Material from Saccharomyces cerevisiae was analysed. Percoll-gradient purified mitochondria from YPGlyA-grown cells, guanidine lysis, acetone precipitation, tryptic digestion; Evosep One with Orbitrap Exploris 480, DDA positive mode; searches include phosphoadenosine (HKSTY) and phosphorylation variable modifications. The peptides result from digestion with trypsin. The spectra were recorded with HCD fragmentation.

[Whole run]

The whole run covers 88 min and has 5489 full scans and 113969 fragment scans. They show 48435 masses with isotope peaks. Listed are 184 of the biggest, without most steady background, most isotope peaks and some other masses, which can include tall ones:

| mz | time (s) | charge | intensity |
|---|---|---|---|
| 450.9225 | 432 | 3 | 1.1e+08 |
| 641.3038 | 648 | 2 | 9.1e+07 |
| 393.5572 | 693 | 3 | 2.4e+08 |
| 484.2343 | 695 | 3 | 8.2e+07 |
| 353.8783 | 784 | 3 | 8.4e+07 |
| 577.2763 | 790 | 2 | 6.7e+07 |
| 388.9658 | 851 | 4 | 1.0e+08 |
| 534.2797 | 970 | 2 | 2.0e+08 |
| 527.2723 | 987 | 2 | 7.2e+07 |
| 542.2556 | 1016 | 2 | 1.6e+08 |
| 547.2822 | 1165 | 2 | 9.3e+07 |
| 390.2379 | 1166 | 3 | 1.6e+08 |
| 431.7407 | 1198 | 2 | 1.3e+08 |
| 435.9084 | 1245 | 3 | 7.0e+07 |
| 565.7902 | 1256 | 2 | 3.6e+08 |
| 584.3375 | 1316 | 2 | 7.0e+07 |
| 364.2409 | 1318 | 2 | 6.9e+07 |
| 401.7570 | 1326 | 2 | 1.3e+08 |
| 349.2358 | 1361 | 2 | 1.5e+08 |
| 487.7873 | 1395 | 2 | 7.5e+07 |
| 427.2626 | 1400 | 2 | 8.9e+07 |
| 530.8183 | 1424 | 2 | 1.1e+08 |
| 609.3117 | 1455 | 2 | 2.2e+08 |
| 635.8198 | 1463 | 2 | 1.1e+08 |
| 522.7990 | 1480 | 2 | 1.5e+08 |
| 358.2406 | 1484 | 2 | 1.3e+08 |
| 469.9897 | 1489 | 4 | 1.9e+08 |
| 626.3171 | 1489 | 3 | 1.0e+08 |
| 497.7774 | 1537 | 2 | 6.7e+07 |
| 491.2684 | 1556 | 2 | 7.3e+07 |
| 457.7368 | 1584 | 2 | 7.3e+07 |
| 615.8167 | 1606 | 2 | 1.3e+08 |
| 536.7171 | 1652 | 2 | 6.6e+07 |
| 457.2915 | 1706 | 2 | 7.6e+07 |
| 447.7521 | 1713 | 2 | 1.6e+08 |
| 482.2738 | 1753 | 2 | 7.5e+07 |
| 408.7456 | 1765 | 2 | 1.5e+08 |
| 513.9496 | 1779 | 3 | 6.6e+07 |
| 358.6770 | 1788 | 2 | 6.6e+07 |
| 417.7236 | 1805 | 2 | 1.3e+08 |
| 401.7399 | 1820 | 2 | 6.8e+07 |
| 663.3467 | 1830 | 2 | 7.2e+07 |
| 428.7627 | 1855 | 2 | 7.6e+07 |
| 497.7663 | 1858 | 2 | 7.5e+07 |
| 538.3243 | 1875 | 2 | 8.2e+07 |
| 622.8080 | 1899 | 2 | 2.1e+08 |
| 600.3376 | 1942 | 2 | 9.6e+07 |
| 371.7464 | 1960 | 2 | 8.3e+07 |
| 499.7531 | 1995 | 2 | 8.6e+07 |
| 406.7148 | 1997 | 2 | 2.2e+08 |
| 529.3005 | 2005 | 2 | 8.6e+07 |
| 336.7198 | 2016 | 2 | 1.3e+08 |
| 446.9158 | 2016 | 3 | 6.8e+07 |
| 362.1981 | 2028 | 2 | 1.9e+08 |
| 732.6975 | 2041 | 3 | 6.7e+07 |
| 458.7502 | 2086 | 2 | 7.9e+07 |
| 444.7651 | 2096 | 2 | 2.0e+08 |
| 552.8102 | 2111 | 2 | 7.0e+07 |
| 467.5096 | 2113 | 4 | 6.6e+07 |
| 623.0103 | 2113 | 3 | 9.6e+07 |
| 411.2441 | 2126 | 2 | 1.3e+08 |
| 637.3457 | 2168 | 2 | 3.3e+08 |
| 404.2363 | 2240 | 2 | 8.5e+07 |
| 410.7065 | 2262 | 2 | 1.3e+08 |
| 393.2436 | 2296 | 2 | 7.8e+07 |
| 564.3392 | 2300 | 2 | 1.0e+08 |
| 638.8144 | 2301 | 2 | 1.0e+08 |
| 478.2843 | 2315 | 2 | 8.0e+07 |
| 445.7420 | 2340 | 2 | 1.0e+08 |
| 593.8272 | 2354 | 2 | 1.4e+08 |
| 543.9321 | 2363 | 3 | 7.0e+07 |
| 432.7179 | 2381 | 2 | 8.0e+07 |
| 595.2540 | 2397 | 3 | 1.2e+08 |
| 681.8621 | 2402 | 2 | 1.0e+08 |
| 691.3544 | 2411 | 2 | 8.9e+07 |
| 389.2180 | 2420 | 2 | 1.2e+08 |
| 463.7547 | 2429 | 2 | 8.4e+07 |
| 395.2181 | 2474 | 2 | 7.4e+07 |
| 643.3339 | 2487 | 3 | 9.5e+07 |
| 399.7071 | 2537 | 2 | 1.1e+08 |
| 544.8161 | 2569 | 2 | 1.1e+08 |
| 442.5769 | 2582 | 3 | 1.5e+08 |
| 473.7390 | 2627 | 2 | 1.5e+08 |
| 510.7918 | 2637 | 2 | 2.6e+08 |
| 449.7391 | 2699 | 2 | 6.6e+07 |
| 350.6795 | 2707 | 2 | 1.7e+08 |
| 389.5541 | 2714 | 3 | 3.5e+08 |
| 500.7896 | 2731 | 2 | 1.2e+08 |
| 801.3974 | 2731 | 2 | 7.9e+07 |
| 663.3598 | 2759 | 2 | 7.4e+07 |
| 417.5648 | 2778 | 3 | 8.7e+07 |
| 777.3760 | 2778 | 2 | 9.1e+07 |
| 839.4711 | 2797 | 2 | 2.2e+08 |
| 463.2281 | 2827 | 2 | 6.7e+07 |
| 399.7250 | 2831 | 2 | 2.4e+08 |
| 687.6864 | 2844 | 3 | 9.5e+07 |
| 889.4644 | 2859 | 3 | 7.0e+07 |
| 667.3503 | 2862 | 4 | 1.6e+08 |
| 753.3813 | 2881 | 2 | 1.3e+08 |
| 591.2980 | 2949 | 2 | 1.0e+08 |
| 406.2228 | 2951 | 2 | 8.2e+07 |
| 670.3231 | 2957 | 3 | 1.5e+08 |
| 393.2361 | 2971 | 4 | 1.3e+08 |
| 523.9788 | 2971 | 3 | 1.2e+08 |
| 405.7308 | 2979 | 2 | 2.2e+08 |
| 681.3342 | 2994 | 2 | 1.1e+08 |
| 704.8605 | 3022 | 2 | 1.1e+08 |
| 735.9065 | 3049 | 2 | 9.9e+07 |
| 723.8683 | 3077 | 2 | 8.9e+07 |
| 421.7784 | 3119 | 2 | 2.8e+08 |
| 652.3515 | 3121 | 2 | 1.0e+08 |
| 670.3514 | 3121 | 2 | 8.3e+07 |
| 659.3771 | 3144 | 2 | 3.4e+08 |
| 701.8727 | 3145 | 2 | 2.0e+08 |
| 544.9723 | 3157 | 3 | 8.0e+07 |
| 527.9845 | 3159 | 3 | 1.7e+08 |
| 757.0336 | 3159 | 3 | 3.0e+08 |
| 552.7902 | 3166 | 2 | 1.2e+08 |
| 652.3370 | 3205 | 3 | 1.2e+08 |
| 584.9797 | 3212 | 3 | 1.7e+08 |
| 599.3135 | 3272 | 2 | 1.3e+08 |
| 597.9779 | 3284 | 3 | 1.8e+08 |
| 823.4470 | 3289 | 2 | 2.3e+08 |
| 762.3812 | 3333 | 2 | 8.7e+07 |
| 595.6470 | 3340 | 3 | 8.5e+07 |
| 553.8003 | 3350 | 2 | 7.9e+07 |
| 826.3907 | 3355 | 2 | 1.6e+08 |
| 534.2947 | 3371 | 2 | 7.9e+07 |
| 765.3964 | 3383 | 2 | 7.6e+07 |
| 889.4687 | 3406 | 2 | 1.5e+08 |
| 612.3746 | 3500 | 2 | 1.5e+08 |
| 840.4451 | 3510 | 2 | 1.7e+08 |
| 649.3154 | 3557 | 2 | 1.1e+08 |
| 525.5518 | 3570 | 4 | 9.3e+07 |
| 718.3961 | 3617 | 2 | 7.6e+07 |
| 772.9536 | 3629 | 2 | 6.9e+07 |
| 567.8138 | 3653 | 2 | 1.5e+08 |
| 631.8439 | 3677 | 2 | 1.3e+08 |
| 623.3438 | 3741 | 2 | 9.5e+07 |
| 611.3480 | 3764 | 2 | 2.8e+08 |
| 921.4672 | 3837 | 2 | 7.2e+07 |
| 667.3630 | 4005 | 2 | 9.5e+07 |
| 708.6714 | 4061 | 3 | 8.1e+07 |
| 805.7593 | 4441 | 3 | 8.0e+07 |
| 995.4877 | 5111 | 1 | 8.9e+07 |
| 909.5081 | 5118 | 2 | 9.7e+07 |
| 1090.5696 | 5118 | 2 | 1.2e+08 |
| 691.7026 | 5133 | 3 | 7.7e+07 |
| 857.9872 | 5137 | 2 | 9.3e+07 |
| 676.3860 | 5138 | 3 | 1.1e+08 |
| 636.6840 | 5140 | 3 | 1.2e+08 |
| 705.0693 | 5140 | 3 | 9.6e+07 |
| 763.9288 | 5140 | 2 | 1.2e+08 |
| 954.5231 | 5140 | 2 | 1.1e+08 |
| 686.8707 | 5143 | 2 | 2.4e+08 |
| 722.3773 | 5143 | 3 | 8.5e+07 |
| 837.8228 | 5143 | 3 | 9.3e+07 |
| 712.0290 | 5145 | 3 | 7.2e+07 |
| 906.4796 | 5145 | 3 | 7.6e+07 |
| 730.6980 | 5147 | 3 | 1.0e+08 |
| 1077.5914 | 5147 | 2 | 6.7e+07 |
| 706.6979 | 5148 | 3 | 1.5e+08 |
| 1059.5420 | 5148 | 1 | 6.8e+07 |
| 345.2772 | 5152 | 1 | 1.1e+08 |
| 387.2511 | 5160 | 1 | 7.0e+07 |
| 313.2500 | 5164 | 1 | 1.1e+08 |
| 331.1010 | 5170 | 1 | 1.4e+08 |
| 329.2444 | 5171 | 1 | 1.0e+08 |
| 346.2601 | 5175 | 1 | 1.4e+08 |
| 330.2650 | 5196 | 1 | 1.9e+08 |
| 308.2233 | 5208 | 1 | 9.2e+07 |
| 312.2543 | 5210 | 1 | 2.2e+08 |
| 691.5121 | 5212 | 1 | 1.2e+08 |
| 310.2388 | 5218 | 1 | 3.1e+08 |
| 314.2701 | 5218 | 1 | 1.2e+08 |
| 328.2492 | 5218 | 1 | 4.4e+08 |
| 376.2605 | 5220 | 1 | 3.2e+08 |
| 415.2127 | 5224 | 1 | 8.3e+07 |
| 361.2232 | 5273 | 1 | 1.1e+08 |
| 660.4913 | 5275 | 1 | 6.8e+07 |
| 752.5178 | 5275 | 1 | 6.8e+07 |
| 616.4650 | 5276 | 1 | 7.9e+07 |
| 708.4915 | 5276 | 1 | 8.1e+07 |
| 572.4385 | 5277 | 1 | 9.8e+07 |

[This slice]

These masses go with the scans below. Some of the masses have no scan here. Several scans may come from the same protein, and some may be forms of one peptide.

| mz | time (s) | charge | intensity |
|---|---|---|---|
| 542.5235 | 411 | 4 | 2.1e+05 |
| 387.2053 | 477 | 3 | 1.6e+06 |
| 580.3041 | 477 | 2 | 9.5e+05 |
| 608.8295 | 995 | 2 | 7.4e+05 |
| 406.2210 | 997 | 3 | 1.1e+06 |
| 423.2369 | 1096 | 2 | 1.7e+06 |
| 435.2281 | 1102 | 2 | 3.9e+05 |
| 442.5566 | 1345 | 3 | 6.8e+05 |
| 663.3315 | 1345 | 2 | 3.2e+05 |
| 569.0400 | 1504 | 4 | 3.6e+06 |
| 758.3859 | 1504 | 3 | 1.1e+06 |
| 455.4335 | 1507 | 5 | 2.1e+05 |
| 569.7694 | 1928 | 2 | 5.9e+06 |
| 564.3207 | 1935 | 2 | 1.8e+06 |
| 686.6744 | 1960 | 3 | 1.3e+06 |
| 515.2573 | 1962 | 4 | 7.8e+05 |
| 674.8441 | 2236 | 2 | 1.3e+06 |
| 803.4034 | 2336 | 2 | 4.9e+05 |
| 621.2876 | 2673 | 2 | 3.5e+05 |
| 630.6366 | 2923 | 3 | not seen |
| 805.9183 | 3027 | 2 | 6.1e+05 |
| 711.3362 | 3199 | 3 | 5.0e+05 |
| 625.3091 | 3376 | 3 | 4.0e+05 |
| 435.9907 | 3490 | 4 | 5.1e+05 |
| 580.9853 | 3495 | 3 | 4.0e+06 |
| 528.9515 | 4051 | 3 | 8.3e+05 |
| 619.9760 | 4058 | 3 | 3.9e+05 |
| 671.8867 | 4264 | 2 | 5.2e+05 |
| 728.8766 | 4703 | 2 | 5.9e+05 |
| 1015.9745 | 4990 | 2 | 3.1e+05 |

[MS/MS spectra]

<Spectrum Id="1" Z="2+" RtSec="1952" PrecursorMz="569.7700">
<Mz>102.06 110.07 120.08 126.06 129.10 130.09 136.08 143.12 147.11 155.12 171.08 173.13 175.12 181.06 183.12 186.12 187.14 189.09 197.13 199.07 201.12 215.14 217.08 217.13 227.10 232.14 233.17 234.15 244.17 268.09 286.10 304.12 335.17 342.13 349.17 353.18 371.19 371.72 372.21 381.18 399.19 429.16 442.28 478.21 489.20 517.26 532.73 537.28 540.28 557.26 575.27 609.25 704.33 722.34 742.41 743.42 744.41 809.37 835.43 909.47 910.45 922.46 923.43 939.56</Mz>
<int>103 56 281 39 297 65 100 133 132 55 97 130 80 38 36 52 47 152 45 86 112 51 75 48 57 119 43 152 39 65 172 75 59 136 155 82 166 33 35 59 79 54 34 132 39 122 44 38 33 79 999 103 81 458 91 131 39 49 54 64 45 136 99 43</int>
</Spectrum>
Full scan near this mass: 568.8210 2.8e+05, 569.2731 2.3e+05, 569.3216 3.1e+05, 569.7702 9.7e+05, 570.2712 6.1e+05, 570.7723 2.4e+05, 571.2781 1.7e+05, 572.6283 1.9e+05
Proposed peptide: ESSLFPEDSK
P(correct): 0.99
Protein: Autophagy-related protein 33 (ATG33, Q06485)
Identified fragments: y1 (147.11), y2 (234.15), y3 (349.17), y4 (478.21), y5 (575.27), y6 (722.34), y7 (835.43), y8 (922.46), b2 (217.08), b3 (304.12), y1-18 (129.10), y1-17 (130.09), y5-18 (557.26), y6-18 (704.33), b2-18 (199.07), b3-18 (286.10), b4-18 (399.19), a1 (102.06), a2 (189.09), int(SL-28) (173.13), int(SL) (201.12), int(PE) (227.10), int(PED) (342.13), int(PEDS) (429.16), int(FPED) (489.20), immonium F (120.08)

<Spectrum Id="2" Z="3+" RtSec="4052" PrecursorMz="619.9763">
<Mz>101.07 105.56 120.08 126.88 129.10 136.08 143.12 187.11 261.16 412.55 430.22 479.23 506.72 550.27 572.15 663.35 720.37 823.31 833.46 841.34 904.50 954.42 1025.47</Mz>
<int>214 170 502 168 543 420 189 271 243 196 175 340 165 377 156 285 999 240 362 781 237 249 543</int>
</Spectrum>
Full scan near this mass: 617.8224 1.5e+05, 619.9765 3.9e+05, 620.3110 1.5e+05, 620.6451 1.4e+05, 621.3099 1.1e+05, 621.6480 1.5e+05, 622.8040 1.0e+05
Proposed peptide: DMHPMTQLAIGLASMNK
P(correct): 0.99
Protein: Citrate synthase 3, mitochondrial (CIT3, P43635)
Identified fragments: y2 (261.16), y4 (479.23), y5 (550.27), y6 (663.35), y7 (720.37), y8 (833.46), y9 (904.50), b7 (841.34), b8 (954.42), b9 (1025.47), y1-18 (129.10), b7-18 (823.31), immonium Q (101.07)

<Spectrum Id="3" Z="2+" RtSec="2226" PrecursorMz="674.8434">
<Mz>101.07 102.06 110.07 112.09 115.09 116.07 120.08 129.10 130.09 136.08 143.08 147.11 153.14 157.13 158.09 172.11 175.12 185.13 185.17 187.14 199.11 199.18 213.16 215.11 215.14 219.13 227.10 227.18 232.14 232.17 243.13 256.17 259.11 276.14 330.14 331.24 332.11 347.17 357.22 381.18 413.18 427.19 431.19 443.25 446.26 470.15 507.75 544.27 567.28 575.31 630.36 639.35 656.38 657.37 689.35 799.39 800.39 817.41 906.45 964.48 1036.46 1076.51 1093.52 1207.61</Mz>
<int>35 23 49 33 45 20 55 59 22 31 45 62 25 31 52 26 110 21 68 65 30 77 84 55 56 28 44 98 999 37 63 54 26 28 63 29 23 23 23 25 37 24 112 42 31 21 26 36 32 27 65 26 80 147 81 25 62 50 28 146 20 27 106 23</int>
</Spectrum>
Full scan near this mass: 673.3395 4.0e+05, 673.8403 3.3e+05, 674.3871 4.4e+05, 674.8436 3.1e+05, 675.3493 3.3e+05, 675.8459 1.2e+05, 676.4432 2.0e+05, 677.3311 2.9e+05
Proposed peptide: AAIEFQNEDLAK
P(correct): 0.99
Protein: Mitochondrial 15S rRNA processing factor CCM1 (CCM1, P48237)
Identified fragments: y1 (147.11), y3 (331.24), y4 (446.26), y5 (575.31), y6 (689.35), y7 (817.41), y8 (964.48), y9 (1093.52), b2 (143.08), b3 (256.17), y1-18 (129.10), y1-17 (130.09), y7-17 (800.39), a2 (115.09), immonium Q (101.07), immonium E (102.06), immonium F (120.08)

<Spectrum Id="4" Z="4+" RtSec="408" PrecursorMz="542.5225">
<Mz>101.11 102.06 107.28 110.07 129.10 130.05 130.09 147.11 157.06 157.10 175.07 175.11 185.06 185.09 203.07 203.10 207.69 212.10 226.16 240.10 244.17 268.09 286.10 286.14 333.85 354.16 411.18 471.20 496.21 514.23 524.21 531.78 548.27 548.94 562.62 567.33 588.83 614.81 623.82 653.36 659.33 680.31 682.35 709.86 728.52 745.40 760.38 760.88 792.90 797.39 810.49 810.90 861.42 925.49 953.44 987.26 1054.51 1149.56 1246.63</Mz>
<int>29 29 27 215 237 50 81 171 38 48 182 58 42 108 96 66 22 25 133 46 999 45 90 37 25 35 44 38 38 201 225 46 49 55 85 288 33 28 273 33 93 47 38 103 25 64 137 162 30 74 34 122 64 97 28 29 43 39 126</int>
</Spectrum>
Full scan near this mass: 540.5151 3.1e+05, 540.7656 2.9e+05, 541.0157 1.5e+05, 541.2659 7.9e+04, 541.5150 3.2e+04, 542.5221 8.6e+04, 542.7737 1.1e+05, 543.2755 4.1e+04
Proposed peptide: no peptide assigned

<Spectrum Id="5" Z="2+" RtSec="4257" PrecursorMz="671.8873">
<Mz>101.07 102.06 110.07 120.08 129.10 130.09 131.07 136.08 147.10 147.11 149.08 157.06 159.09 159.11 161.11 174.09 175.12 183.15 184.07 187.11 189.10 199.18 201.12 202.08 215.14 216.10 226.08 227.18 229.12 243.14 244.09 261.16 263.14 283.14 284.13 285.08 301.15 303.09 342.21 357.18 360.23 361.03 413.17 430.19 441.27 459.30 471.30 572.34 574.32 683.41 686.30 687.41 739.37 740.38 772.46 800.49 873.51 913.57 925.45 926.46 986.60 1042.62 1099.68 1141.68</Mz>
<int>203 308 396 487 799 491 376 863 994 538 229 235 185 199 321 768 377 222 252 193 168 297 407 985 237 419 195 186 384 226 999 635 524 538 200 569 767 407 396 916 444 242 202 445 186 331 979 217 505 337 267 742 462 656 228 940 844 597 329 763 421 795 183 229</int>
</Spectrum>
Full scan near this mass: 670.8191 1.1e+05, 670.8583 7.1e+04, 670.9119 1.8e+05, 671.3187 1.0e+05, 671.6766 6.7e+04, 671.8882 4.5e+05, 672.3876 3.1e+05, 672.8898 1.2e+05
Proposed peptide: NSVEILLDVVNK
P(correct): 0.99
Protein: Mitochondrial 15S rRNA processing factor CCM1 (CCM1, P48237)
Identified fragments: y1 (147.11), y2 (261.16), y3 (360.23), y4 (459.30), y5 (574.32), y6 (687.41), y7 (800.49), y8 (913.57), y9 (1042.62), y10 (1141.68), b2 (202.08), b3 (301.15), b4 (430.19), y1-18 (129.10), y1-17 (130.09), b2-18 (184.07), b3-18 (283.14), b3-17 (284.13), b4-17 (413.17), a2 (174.09), int(VEI) (342.21), int(LLDV) (441.27), immonium E (102.06)

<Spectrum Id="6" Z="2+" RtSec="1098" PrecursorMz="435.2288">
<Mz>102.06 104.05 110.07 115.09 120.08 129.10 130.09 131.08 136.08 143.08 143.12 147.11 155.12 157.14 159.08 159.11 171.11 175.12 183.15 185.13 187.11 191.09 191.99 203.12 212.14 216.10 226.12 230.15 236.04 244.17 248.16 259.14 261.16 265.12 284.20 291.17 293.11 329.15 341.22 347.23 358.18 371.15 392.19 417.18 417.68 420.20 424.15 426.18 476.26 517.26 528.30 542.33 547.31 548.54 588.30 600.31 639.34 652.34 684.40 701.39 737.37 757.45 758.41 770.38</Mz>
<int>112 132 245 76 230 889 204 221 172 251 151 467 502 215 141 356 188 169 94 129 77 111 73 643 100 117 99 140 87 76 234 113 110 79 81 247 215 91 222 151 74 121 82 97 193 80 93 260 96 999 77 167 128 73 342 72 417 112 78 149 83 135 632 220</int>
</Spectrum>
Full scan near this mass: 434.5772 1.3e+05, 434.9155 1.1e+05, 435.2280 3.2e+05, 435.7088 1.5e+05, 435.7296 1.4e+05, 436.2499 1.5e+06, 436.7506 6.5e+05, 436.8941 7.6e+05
Proposed peptide: VMYEVTK
P(correct): 0.99
Protein: Mitochondrial 15S rRNA processing factor CCM1 (CCM1, P48237)
Identified fragments: y1 (147.11), y2 (248.16), y3 (347.23), y5 (639.34), y6 (770.38), y1-18 (129.10), y1-17 (130.09), y2-18 (230.15), a2 (203.12), int(YEV) (392.19), immonium E (102.06), immonium M (104.05), immonium Y (136.08)

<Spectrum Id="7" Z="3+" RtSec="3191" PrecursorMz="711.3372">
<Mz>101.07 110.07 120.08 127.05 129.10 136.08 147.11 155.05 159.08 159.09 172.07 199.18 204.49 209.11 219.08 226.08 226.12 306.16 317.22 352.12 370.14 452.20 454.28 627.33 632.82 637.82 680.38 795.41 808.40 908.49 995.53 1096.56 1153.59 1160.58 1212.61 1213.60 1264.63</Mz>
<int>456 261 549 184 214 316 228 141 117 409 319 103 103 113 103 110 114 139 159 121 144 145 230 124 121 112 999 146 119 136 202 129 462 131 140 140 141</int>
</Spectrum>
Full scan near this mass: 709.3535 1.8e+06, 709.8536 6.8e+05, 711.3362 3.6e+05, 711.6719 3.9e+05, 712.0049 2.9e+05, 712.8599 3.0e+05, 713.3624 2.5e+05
Proposed peptide: GNQSMFWQGTSLDPEHGIK
P(correct): 0.99
Protein: Citrate synthase 3, mitochondrial (CIT3, P43635)
Identified fragments: y1 (147.11), y3 (317.22), y4 (454.28), y6 (680.38), y8 (908.49), y9 (995.53), y10 (1096.56), y11 (1153.59), b2 (172.07), y1-18 (129.10), y12-17 (1264.63), b2-17 (155.05), b4-17 (370.14), int(GT) (159.08), int(SM) (219.08), immonium Q (101.07), immonium H (110.07), immonium F (120.08), immonium W (159.09)

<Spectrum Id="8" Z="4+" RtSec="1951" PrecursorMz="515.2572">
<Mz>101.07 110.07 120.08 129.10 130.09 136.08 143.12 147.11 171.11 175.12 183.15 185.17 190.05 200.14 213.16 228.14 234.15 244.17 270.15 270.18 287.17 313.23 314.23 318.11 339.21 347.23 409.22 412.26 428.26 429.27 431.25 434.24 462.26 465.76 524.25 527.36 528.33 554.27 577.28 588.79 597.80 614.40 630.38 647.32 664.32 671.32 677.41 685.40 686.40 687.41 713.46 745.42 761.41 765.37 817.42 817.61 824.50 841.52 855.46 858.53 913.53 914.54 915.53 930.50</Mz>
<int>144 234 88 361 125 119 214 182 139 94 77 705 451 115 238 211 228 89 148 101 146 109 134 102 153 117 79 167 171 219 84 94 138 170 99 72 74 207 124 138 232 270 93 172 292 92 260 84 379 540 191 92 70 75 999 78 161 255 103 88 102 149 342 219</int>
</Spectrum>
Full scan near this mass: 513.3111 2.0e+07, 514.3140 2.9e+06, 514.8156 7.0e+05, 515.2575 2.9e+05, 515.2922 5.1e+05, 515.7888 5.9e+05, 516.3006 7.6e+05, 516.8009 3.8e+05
Proposed peptide: DGDKVNLLHDSVTSDDISK
P(correct): 0.99
Protein: Heat shock protein 78, mitochondrial (HSP78, P33416)
Identified fragments: y1 (147.11), y2 (234.15), y3 (347.23), y4 (462.26), y5 (577.28), y6 (664.32), y7 (765.37), b8 (855.46), b10^2+ (554.27), b11^2+ (597.80), b12^2+ (647.32), y1-18 (129.10), y1-17 (130.09), b11-18^2+ (588.79), immonium H (110.07)

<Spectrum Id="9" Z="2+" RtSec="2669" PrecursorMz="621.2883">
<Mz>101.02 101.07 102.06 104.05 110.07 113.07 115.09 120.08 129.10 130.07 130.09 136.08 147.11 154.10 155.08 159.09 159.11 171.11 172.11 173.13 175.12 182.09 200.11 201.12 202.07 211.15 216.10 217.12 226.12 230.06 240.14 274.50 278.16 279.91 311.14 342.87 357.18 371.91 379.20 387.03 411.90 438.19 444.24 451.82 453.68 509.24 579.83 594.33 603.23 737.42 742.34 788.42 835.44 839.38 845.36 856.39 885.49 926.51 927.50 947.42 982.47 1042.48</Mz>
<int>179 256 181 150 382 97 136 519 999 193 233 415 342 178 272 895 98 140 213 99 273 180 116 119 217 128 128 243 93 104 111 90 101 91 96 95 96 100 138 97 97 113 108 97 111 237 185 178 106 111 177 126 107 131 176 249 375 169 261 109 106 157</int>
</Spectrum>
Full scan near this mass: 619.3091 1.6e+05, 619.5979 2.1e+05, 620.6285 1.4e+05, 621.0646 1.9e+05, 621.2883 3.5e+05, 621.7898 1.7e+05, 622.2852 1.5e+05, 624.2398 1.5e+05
Proposed peptide: QAWNTFDTMK
P(correct): 0.99
Protein: Mitochondrial 15S rRNA processing factor CCM1 (CCM1, P48237)
Identified fragments: y1 (147.11), y2 (278.16), y3 (379.20), y6 (742.34), y7 (856.39), y8 (1042.48), b2 (200.11), y1-18 (129.10), y1-17 (130.09), y7-17 (839.38), b2-18 (182.09), b7-18 (845.36), a1 (101.07), a2 (172.11), immonium M (104.05), immonium F (120.08), immonium W (159.09)

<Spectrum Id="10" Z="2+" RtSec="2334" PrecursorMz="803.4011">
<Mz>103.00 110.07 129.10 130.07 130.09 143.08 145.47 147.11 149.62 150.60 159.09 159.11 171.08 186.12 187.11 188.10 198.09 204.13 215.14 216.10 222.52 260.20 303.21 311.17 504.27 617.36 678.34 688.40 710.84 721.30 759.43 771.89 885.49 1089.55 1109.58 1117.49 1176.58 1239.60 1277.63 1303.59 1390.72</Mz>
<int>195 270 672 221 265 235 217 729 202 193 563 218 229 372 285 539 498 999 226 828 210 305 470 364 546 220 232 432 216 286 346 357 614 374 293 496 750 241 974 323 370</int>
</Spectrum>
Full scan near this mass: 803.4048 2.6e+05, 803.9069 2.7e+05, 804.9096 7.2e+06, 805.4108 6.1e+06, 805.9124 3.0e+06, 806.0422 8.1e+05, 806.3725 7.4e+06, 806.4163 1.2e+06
Proposed peptide: NTLTSSNEAALEDIK
P(correct): 0.90
Protein: Mitochondrial 15S rRNA processing factor CCM1 (CCM1, P48237)
Identified fragments: y1 (147.11), y2 (260.20), y4 (504.27), y5 (617.36), y6 (688.40), y7 (759.43), y10 (1089.55), y11 (1176.58), y12 (1277.63), y13 (1390.72), b2 (216.10), y1-18 (129.10), y1-17 (130.09), b2-18 (198.09), b3-18 (311.17), a2 (188.10), int(AA) (143.08), int(TL) (215.14)

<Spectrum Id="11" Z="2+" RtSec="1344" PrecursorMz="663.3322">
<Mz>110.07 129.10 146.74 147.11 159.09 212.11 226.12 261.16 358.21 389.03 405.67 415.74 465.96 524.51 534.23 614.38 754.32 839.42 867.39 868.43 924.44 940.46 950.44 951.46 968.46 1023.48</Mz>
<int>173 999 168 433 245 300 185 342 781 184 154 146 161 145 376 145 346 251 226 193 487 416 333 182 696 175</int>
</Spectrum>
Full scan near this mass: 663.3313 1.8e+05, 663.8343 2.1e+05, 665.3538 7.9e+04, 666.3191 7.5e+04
Proposed peptide: FRDDYGITPNK
P(correct): 0.99
Protein: Mitochondrial 15S rRNA processing factor CCM1 (CCM1, P48237)
Identified fragments: y1 (147.11), y2 (261.16), y3 (358.21), b4 (534.23), b6 (754.32), b7 (867.39), b8 (968.46), y1-18 (129.10), b8-18 (950.44)

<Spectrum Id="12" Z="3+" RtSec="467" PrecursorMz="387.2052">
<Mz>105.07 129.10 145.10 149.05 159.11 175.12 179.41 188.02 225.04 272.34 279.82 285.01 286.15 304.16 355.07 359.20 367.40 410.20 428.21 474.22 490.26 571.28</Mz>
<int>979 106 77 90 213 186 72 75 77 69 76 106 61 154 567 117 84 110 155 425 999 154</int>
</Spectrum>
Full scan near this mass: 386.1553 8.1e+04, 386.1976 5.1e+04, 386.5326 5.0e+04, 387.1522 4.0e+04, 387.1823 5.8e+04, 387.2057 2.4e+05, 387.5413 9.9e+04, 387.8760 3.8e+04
Proposed peptide: KETDPVSVER
P(correct): 0.99
Protein: Heat shock protein 78, mitochondrial (HSP78, P33416)
Identified fragments: y1 (175.12), y2 (304.16), y4 (490.26), b3 (359.20), b4 (474.22), b5 (571.28), y2-18 (286.15)

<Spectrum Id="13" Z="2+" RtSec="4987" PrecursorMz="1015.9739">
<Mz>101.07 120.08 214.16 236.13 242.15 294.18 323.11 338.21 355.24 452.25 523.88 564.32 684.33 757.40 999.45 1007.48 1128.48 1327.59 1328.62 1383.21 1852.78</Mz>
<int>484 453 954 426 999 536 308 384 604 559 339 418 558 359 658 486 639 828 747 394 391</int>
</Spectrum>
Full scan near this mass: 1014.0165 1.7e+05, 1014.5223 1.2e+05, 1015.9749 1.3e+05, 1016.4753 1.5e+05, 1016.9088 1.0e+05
Proposed peptide: QLLDSFAQEAEDFNEFK
P(correct): 0.90
Protein: Mitochondrial 15S rRNA processing factor CCM1 (CCM1, P48237)
Identified fragments: y2 (294.18), y5 (684.33), y8 (999.45), y9 (1128.48), y11 (1327.59), b2 (242.15), b3 (355.24), b3-17 (338.21), b4-18 (452.25), b7-18 (757.40), a1 (101.07), a2 (214.16), precursor-17^2+ (1007.48), immonium F (120.08)

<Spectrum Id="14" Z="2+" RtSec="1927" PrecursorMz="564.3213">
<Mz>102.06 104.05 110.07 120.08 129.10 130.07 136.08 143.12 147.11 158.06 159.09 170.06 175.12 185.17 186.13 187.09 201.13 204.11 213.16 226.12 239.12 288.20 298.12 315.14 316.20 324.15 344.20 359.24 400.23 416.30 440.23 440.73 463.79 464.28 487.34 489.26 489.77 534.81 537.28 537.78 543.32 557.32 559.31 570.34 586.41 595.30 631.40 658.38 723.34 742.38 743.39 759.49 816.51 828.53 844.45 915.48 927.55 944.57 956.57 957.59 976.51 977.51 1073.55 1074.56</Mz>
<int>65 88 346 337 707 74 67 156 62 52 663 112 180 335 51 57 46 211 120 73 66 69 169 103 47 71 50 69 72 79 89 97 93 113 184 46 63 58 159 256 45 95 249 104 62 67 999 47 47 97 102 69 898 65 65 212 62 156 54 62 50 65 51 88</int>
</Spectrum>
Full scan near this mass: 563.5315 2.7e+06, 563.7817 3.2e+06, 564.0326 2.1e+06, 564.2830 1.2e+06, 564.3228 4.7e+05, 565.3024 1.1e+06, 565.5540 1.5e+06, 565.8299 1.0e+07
Proposed peptide: IVAGEVPDSLK
P(correct): 0.90
Protein: Heat shock protein 78, mitochondrial (HSP78, P33416)
Identified fragments: y1 (147.11), y5 (559.31), y6 (658.38), y8 (844.45), y9 (915.48), b2 (213.16), y1-18 (129.10), a2 (185.17), immonium E (102.06)
Probable co-eluting peptide: GLWHTPADQTGHGSLNVALRK, charge 4, m/z 565.30; its peaks: y3 (416.30), y4 (487.34), y5 (586.41), b5 (595.30), y9 (957.59)

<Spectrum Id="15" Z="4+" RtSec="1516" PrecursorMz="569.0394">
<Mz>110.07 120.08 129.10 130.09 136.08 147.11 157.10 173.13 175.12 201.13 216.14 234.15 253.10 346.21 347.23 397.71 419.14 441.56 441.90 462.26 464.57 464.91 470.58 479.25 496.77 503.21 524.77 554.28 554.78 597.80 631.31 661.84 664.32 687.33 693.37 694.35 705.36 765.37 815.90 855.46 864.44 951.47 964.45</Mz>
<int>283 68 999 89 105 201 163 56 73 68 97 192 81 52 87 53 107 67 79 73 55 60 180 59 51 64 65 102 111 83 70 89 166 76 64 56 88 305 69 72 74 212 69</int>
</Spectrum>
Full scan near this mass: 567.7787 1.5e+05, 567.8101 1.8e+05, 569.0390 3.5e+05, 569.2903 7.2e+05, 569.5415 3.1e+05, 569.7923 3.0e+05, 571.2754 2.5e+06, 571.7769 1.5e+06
Relative to scan 8, this peptide measures about 215.13 Da heavier. The peaks in common include scan 8's y1, y2, y3, y4, y6 and y7. Moved by the same mass, divided by the ion's charge: that scan's b10^2+ to 661.84 (b12^2+ here), b11^2+ to 705.36 (b13^2+ here).
Proposed peptide: SKDGDKVNLLHDSVTSDDISK
P(correct): 0.99
Protein: Heat shock protein 78, mitochondrial (HSP78, P33416)
Identified fragments: y1 (147.11), y2 (234.15), y3 (347.23), y4 (462.26), y6 (664.32), y7 (765.37), y8 (864.44), y9 (951.47), b2 (216.14), b5 (503.21), b6 (631.31), b9^2+ (479.25), b12^2+ (661.84), b12^3+ (441.56), b13^2+ (705.36), b13^3+ (470.58), y1-18 (129.10), y1-17 (130.09), int(VT-28) (173.13), int(VT) (201.13), int(HD) (253.10), int(TSDD) (419.14), immonium H (110.07), b12^3+ iso1 (441.90)

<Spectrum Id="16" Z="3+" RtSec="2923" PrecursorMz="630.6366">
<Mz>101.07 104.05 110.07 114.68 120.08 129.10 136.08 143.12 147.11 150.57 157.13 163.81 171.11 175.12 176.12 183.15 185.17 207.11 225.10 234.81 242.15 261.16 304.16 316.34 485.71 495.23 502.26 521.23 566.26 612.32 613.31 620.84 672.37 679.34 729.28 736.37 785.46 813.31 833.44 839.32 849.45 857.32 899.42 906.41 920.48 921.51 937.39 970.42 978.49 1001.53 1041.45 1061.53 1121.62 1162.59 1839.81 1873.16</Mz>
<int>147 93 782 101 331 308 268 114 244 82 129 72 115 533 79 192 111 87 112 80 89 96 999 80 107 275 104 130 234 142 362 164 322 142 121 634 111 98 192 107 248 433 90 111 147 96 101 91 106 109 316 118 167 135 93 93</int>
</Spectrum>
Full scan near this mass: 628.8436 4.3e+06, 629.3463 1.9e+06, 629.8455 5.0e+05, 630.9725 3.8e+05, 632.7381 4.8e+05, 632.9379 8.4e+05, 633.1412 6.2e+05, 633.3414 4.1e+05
Proposed peptide: DMHPM(ox)TQLAIGLASM(ox)NK
P(correct): 0.65
Could also be: DM(ox)HPMTQLAIGLASM(ox)NK, probability 0.35
The site of the modification is ambiguous.
Protein: Citrate synthase 3, mitochondrial (CIT3, P43635)
Identified fragments for the first candidate: y1 (147.11), y2 (261.16), y4 (495.23), y5 (566.26), y6 (679.34), y7 (736.37), y8 (849.45), y9 (920.48), b6 (729.28), b7 (857.32), b8 (970.42), b8^2+ (485.71), b9 (1041.45), b9^2+ (521.23), y1-18 (129.10), y5-64 (502.26), y7-64 (672.37), y8-64 (785.46), b7-18 (839.32), int(AIG) (242.15), immonium Q (101.07), immonium M (104.05), immonium H (110.07)

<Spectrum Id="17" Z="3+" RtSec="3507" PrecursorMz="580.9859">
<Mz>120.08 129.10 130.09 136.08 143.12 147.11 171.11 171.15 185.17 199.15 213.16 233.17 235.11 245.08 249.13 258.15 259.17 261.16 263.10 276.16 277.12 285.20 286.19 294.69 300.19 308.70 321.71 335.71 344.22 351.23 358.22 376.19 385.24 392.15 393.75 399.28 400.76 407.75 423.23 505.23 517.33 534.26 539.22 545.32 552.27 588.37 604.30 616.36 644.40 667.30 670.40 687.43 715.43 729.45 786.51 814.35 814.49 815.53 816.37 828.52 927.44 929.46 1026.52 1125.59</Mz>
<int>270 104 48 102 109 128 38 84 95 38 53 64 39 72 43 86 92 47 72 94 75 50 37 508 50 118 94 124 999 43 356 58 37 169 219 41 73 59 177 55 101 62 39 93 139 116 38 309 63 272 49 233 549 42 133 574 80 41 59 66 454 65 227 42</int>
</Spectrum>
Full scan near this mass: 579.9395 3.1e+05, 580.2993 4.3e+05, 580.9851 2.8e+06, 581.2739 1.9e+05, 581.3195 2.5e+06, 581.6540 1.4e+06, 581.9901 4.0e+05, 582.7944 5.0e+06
Proposed peptide: RKPYAVVLFDEFEK
P(correct): 0.99
Protein: Heat shock protein 78, mitochondrial (HSP78, P33416)
Identified fragments: y1 (147.11), y2 (276.16), y3 (423.23), y4 (552.27), y5 (667.30), y7 (927.44), y8 (1026.52), y9 (1125.59), b2 (285.20), b4 (545.32), b5 (616.36), b6 (715.43), b6^2+ (358.22), b7 (814.49), b7^2+ (407.75), y1-18 (129.10), y1-17 (130.09), y2-18 (258.15), y4-18 (534.26), a4 (517.33), a5 (588.37), a6 (687.43), a7 (786.51), int(AV-28) (143.12), int(AV) (171.11), int(VV-28) (171.15), int(VL-28) (185.17), int(VV) (199.15), int(VL) (213.16), int(LF-28) (233.17), int(YA) (235.11), int(DE) (245.08), int(EF-28) (249.13), int(LF) (261.16), int(FD) (263.10), int(EF) (277.12), int(LFD) (376.19), int(FDE) (392.15), int(LFDE) (505.23), int(FDEF) (539.22), immonium F (120.08), immonium Y (136.08)

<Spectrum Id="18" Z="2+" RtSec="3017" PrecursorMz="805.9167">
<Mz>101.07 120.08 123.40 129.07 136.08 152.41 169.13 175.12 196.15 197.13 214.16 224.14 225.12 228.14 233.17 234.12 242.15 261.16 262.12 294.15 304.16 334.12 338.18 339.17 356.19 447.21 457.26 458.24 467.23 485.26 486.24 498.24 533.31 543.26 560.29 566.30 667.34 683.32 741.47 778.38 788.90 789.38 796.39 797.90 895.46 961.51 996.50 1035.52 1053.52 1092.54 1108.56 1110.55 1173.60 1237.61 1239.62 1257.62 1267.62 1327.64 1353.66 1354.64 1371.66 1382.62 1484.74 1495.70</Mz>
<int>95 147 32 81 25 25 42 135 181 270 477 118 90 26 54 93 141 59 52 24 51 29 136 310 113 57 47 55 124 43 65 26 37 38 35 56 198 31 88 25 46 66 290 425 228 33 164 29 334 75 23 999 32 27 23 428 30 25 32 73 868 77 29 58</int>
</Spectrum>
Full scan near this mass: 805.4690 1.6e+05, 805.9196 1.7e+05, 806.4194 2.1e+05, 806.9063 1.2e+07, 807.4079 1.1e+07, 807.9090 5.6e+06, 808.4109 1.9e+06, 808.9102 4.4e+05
Proposed peptide: FLIEM(ox)NSNISSIAR
P(correct): 0.90
Protein: Citrate synthase 3, mitochondrial (CIT3, P43635)
Identified fragments: y1 (175.12), y5 (533.31), y9 (961.51), y10 (1108.56), b2 (261.16), y11-64 (1173.60), a2 (233.17), immonium F (120.08)

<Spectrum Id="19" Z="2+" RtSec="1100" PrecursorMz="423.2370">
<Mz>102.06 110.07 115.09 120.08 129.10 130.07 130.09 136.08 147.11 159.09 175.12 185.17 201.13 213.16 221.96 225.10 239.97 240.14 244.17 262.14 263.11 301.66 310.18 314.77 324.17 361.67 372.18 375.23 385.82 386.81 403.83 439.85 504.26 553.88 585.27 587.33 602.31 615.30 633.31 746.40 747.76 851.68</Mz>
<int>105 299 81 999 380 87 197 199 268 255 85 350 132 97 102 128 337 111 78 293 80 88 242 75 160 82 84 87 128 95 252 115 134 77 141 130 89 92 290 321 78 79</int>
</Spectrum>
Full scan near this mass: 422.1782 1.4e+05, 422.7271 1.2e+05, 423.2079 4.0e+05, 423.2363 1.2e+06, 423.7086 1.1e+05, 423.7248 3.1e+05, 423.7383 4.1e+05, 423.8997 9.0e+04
Proposed peptide: VLEEIDK
P(correct): 0.99
Protein: Heat shock protein 78, mitochondrial (HSP78, P33416)
Identified fragments: y1 (147.11), y2 (262.14), y3 (375.23), y4 (504.26), y5 (633.31), y6 (746.40), b2 (213.16), y1-18 (129.10), y1-17 (130.09), y5-18 (615.30), a2 (185.17), int(LEE) (372.18), immonium E (102.06)

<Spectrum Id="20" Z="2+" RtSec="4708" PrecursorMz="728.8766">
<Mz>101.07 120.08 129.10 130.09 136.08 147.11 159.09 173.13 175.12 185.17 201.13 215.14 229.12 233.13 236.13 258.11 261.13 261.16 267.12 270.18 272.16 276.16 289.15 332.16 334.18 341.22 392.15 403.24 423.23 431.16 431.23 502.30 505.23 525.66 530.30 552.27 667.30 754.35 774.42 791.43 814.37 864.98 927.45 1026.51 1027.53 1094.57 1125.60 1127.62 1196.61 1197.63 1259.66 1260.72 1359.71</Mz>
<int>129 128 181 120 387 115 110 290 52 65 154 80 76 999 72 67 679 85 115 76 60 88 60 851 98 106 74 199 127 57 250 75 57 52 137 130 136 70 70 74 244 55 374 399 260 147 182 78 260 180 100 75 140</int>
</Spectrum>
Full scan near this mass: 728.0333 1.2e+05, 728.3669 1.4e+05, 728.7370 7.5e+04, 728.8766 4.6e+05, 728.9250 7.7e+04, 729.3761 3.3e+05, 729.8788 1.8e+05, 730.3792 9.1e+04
Against scan 17, this peptide measures about 284.20 Da lighter. Recurring here: scan 17's y1, y2, y3, y4, y5, y7, y8 and y9. Moved by the same mass: scan 17's b4 to 261.13 (b2 here), b5 to 332.16 (b3 here), b6 to 431.23 (b4 here), b7 to 530.30 (b5 here).
Proposed peptide: PYAVVLFDEFEK
P(correct): 0.99
Protein: Heat shock protein 78, mitochondrial (HSP78, P33416)
Identified fragments: y1 (147.11), y2 (276.16), y3 (423.23), y4 (552.27), y5 (667.30), y6 (814.37), y7 (927.45), y8 (1026.51), y9 (1125.60), y10 (1196.61), y11 (1359.71), b2 (261.13), b3 (332.16), b4 (431.23), b5 (530.30), y1-18 (129.10), y1-17 (130.09), a2 (233.13), a4 (403.24), a5 (502.30), int(AVV) (270.18), int(YAV) (334.18), int(FDE) (392.15), immonium F (120.08), immonium Y (136.08)

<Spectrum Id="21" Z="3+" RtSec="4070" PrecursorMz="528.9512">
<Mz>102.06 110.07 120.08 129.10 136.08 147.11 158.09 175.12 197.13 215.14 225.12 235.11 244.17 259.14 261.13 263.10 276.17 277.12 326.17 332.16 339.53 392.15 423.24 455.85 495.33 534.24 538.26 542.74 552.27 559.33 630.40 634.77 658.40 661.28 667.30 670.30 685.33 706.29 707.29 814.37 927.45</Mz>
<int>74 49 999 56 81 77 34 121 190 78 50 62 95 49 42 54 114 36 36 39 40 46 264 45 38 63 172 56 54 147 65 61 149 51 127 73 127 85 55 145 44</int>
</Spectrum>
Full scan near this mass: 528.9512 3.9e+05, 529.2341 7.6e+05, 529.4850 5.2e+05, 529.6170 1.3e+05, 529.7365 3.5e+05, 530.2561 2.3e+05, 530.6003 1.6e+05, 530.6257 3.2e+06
Against scan 20, this peptide measures about 128.09 Da heavier. Shared peaks include scan 20's y1, y4, y5, y6 and y7. Moved by the same mass: that scan's b4 to 559.33 (b5 here), b5 to 658.40 (b6 here).
Proposed peptide: KPYAVVLFDEFEK
P(correct): 0.99
Protein: Heat shock protein 78, mitochondrial (HSP78, P33416)
Identified fragments: y1 (147.11), y4 (552.27), y5 (667.30), y6 (814.37), y7 (927.45), b5 (559.33), b6 (658.40), y1-18 (129.10), a6 (630.40), int(YA) (235.11), int(PY) (261.13), int(FD) (263.10), int(EF) (277.12), int(PYA) (332.16), immonium E (102.06), immonium F (120.08), immonium Y (136.08)

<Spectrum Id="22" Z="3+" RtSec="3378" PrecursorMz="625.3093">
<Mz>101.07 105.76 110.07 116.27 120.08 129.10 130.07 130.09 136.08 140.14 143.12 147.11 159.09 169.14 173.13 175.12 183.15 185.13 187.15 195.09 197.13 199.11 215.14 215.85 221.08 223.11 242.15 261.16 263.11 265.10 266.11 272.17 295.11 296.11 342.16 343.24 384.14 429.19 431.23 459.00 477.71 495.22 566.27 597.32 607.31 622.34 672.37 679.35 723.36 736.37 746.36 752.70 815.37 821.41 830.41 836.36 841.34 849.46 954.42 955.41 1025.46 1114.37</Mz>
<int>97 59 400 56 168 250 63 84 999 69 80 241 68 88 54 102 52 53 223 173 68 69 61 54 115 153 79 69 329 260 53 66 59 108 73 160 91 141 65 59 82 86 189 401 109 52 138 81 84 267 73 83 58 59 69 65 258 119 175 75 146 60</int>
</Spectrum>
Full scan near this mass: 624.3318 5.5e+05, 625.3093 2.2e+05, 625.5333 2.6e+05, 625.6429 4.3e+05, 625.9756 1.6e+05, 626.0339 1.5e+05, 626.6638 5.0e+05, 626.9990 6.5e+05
Relative to scan 2, the neutral mass is about 16.00 Da heavier. Recurring here: that scan's b7, b8, b9 and y2. Moved by the same mass: that scan's y4 to 495.22, y5 to 566.27, y6 to 679.35, y7 to 736.37, y8 to 849.46.
Proposed peptide: DMHPMTQLAIGLASM(ox)NK
P(correct): 0.99
Protein: Citrate synthase 3, mitochondrial (CIT3, P43635)
Identified fragments: y1 (147.11), y2 (261.16), y4 (495.22), y5 (566.27), y6 (679.35), y7 (736.37), y8 (849.46), b3 (384.14), b7 (841.34), b8 (954.42), b8^2+ (477.71), b9 (1025.46), y1-18 (129.10), y1-17 (130.09), y4-64 (431.23), y7-64 (672.37), int(AIG) (242.15), immonium Q (101.07), immonium H (110.07)

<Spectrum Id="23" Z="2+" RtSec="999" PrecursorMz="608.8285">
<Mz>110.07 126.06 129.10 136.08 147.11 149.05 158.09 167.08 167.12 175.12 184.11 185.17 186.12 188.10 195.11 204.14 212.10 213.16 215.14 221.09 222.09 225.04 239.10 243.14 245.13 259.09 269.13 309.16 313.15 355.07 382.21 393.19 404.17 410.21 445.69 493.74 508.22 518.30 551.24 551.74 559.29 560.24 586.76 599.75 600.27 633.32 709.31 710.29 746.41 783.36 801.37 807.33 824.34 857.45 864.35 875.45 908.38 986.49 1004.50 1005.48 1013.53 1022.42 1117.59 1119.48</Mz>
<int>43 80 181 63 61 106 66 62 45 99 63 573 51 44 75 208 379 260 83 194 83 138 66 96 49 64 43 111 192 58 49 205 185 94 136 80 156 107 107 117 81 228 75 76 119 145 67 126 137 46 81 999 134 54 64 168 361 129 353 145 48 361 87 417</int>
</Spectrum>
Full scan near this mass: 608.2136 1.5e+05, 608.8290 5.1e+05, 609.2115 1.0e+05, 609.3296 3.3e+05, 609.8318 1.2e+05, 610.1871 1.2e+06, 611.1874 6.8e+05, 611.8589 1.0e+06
Against scan 19, this peptide measures about 371.18 Da heavier. Shared peaks include scan 19's b2 and y1. Moved by the same mass: scan 19's y2 to 633.32 (y6 here), y3 to 746.41 (y7 here), y4 to 875.45 (y8 here), y5 to 1004.50 (y9 here).
Proposed peptide: VLEEIDKAN(deam)GK
P(correct): 0.95
Protein: Heat shock protein 78, mitochondrial (HSP78, P33416)
Identified fragments: y1 (147.11), y2 (204.14), y5 (518.30), y6 (633.32), y7 (746.41), y8 (875.45), y9 (1004.50), y10^2+ (559.29), b2 (213.16), y1-18 (129.10), y2-18 (186.12), y9-18 (986.49), y9-18^2+ (493.74), a2 (185.17)

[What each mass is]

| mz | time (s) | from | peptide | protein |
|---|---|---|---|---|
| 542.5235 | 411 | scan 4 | no label | - |
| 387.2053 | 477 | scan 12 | KETDPVSVER | HSP78 |
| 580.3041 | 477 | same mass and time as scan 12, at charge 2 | KETDPVSVER | HSP78 |
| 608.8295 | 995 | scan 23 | VLEEIDKAN(deam)GK | HSP78 |
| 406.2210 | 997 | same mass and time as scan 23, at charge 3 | VLEEIDKAN(deam)GK | HSP78 |
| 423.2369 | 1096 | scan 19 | VLEEIDK | HSP78 |
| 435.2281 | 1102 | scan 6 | VMYEVTK | CCM1 |
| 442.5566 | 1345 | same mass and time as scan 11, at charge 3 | FRDDYGITPNK | CCM1 |
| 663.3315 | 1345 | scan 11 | FRDDYGITPNK | CCM1 |
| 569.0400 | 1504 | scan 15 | SKDGDKVNLLHDSVTSDDISK | HSP78 |
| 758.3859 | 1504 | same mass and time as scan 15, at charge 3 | SKDGDKVNLLHDSVTSDDISK | HSP78 |
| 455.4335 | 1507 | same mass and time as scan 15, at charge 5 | SKDGDKVNLLHDSVTSDDISK | HSP78 |
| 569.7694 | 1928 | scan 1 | ESSLFPEDSK | ATG33 |
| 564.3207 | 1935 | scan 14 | IVAGEVPDSLK | HSP78 |
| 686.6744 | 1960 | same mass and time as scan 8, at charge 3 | DGDKVNLLHDSVTSDDISK | HSP78 |
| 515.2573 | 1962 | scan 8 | DGDKVNLLHDSVTSDDISK | HSP78 |
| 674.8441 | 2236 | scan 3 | AAIEFQNEDLAK | CCM1 |
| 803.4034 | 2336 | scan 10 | NTLTSSNEAALEDIK | CCM1 |
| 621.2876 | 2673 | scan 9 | QAWNTFDTMK | CCM1 |
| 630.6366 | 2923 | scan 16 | DMHPM(ox)TQLAIGLASM(ox)NK (site uncertain) | CIT3 |
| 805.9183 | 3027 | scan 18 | FLIEM(ox)NSNISSIAR | CIT3 |
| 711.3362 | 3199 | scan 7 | GNQSMFWQGTSLDPEHGIK | CIT3 |
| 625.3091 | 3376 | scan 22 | DMHPMTQLAIGLASM(ox)NK | CIT3 |
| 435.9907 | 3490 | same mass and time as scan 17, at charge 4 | RKPYAVVLFDEFEK | HSP78 |
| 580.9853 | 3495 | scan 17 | RKPYAVVLFDEFEK | HSP78 |
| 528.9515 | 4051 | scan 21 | KPYAVVLFDEFEK | HSP78 |
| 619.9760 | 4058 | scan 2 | DMHPMTQLAIGLASMNK | CIT3 |
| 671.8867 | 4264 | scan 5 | NSVEILLDVVNK | CCM1 |
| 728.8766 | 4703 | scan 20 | PYAVVLFDEFEK | HSP78 |
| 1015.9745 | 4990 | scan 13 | QLLDSFAQEAEDFNEFK | CCM1 |

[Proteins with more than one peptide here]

- Scans 2, 7, 16, 18 and 22: 3 peptides of Citrate synthase 3, mitochondrial (CIT3, P43635). These scans cover residues 70-88, 159-175 and 325-338 of its 486 residues.
- Scans 3, 5, 6, 9, 10, 11 and 13: 7 peptides of Mitochondrial 15S rRNA processing factor CCM1 (CCM1, P48237). These scans cover residues 310-320, 338-347, 587-601, 605-621, 624-630, 747-758 and 837-848 of its 864 residues.
- Scans 8, 12, 14, 15, 17, 19, 20, 21 and 23: 9 peptides of Heat shock protein 78, mitochondrial (HSP78, P33416). These scans cover residues 160-170, 199-209, 366-375, 454-474 and 604-617 of its 811 residues.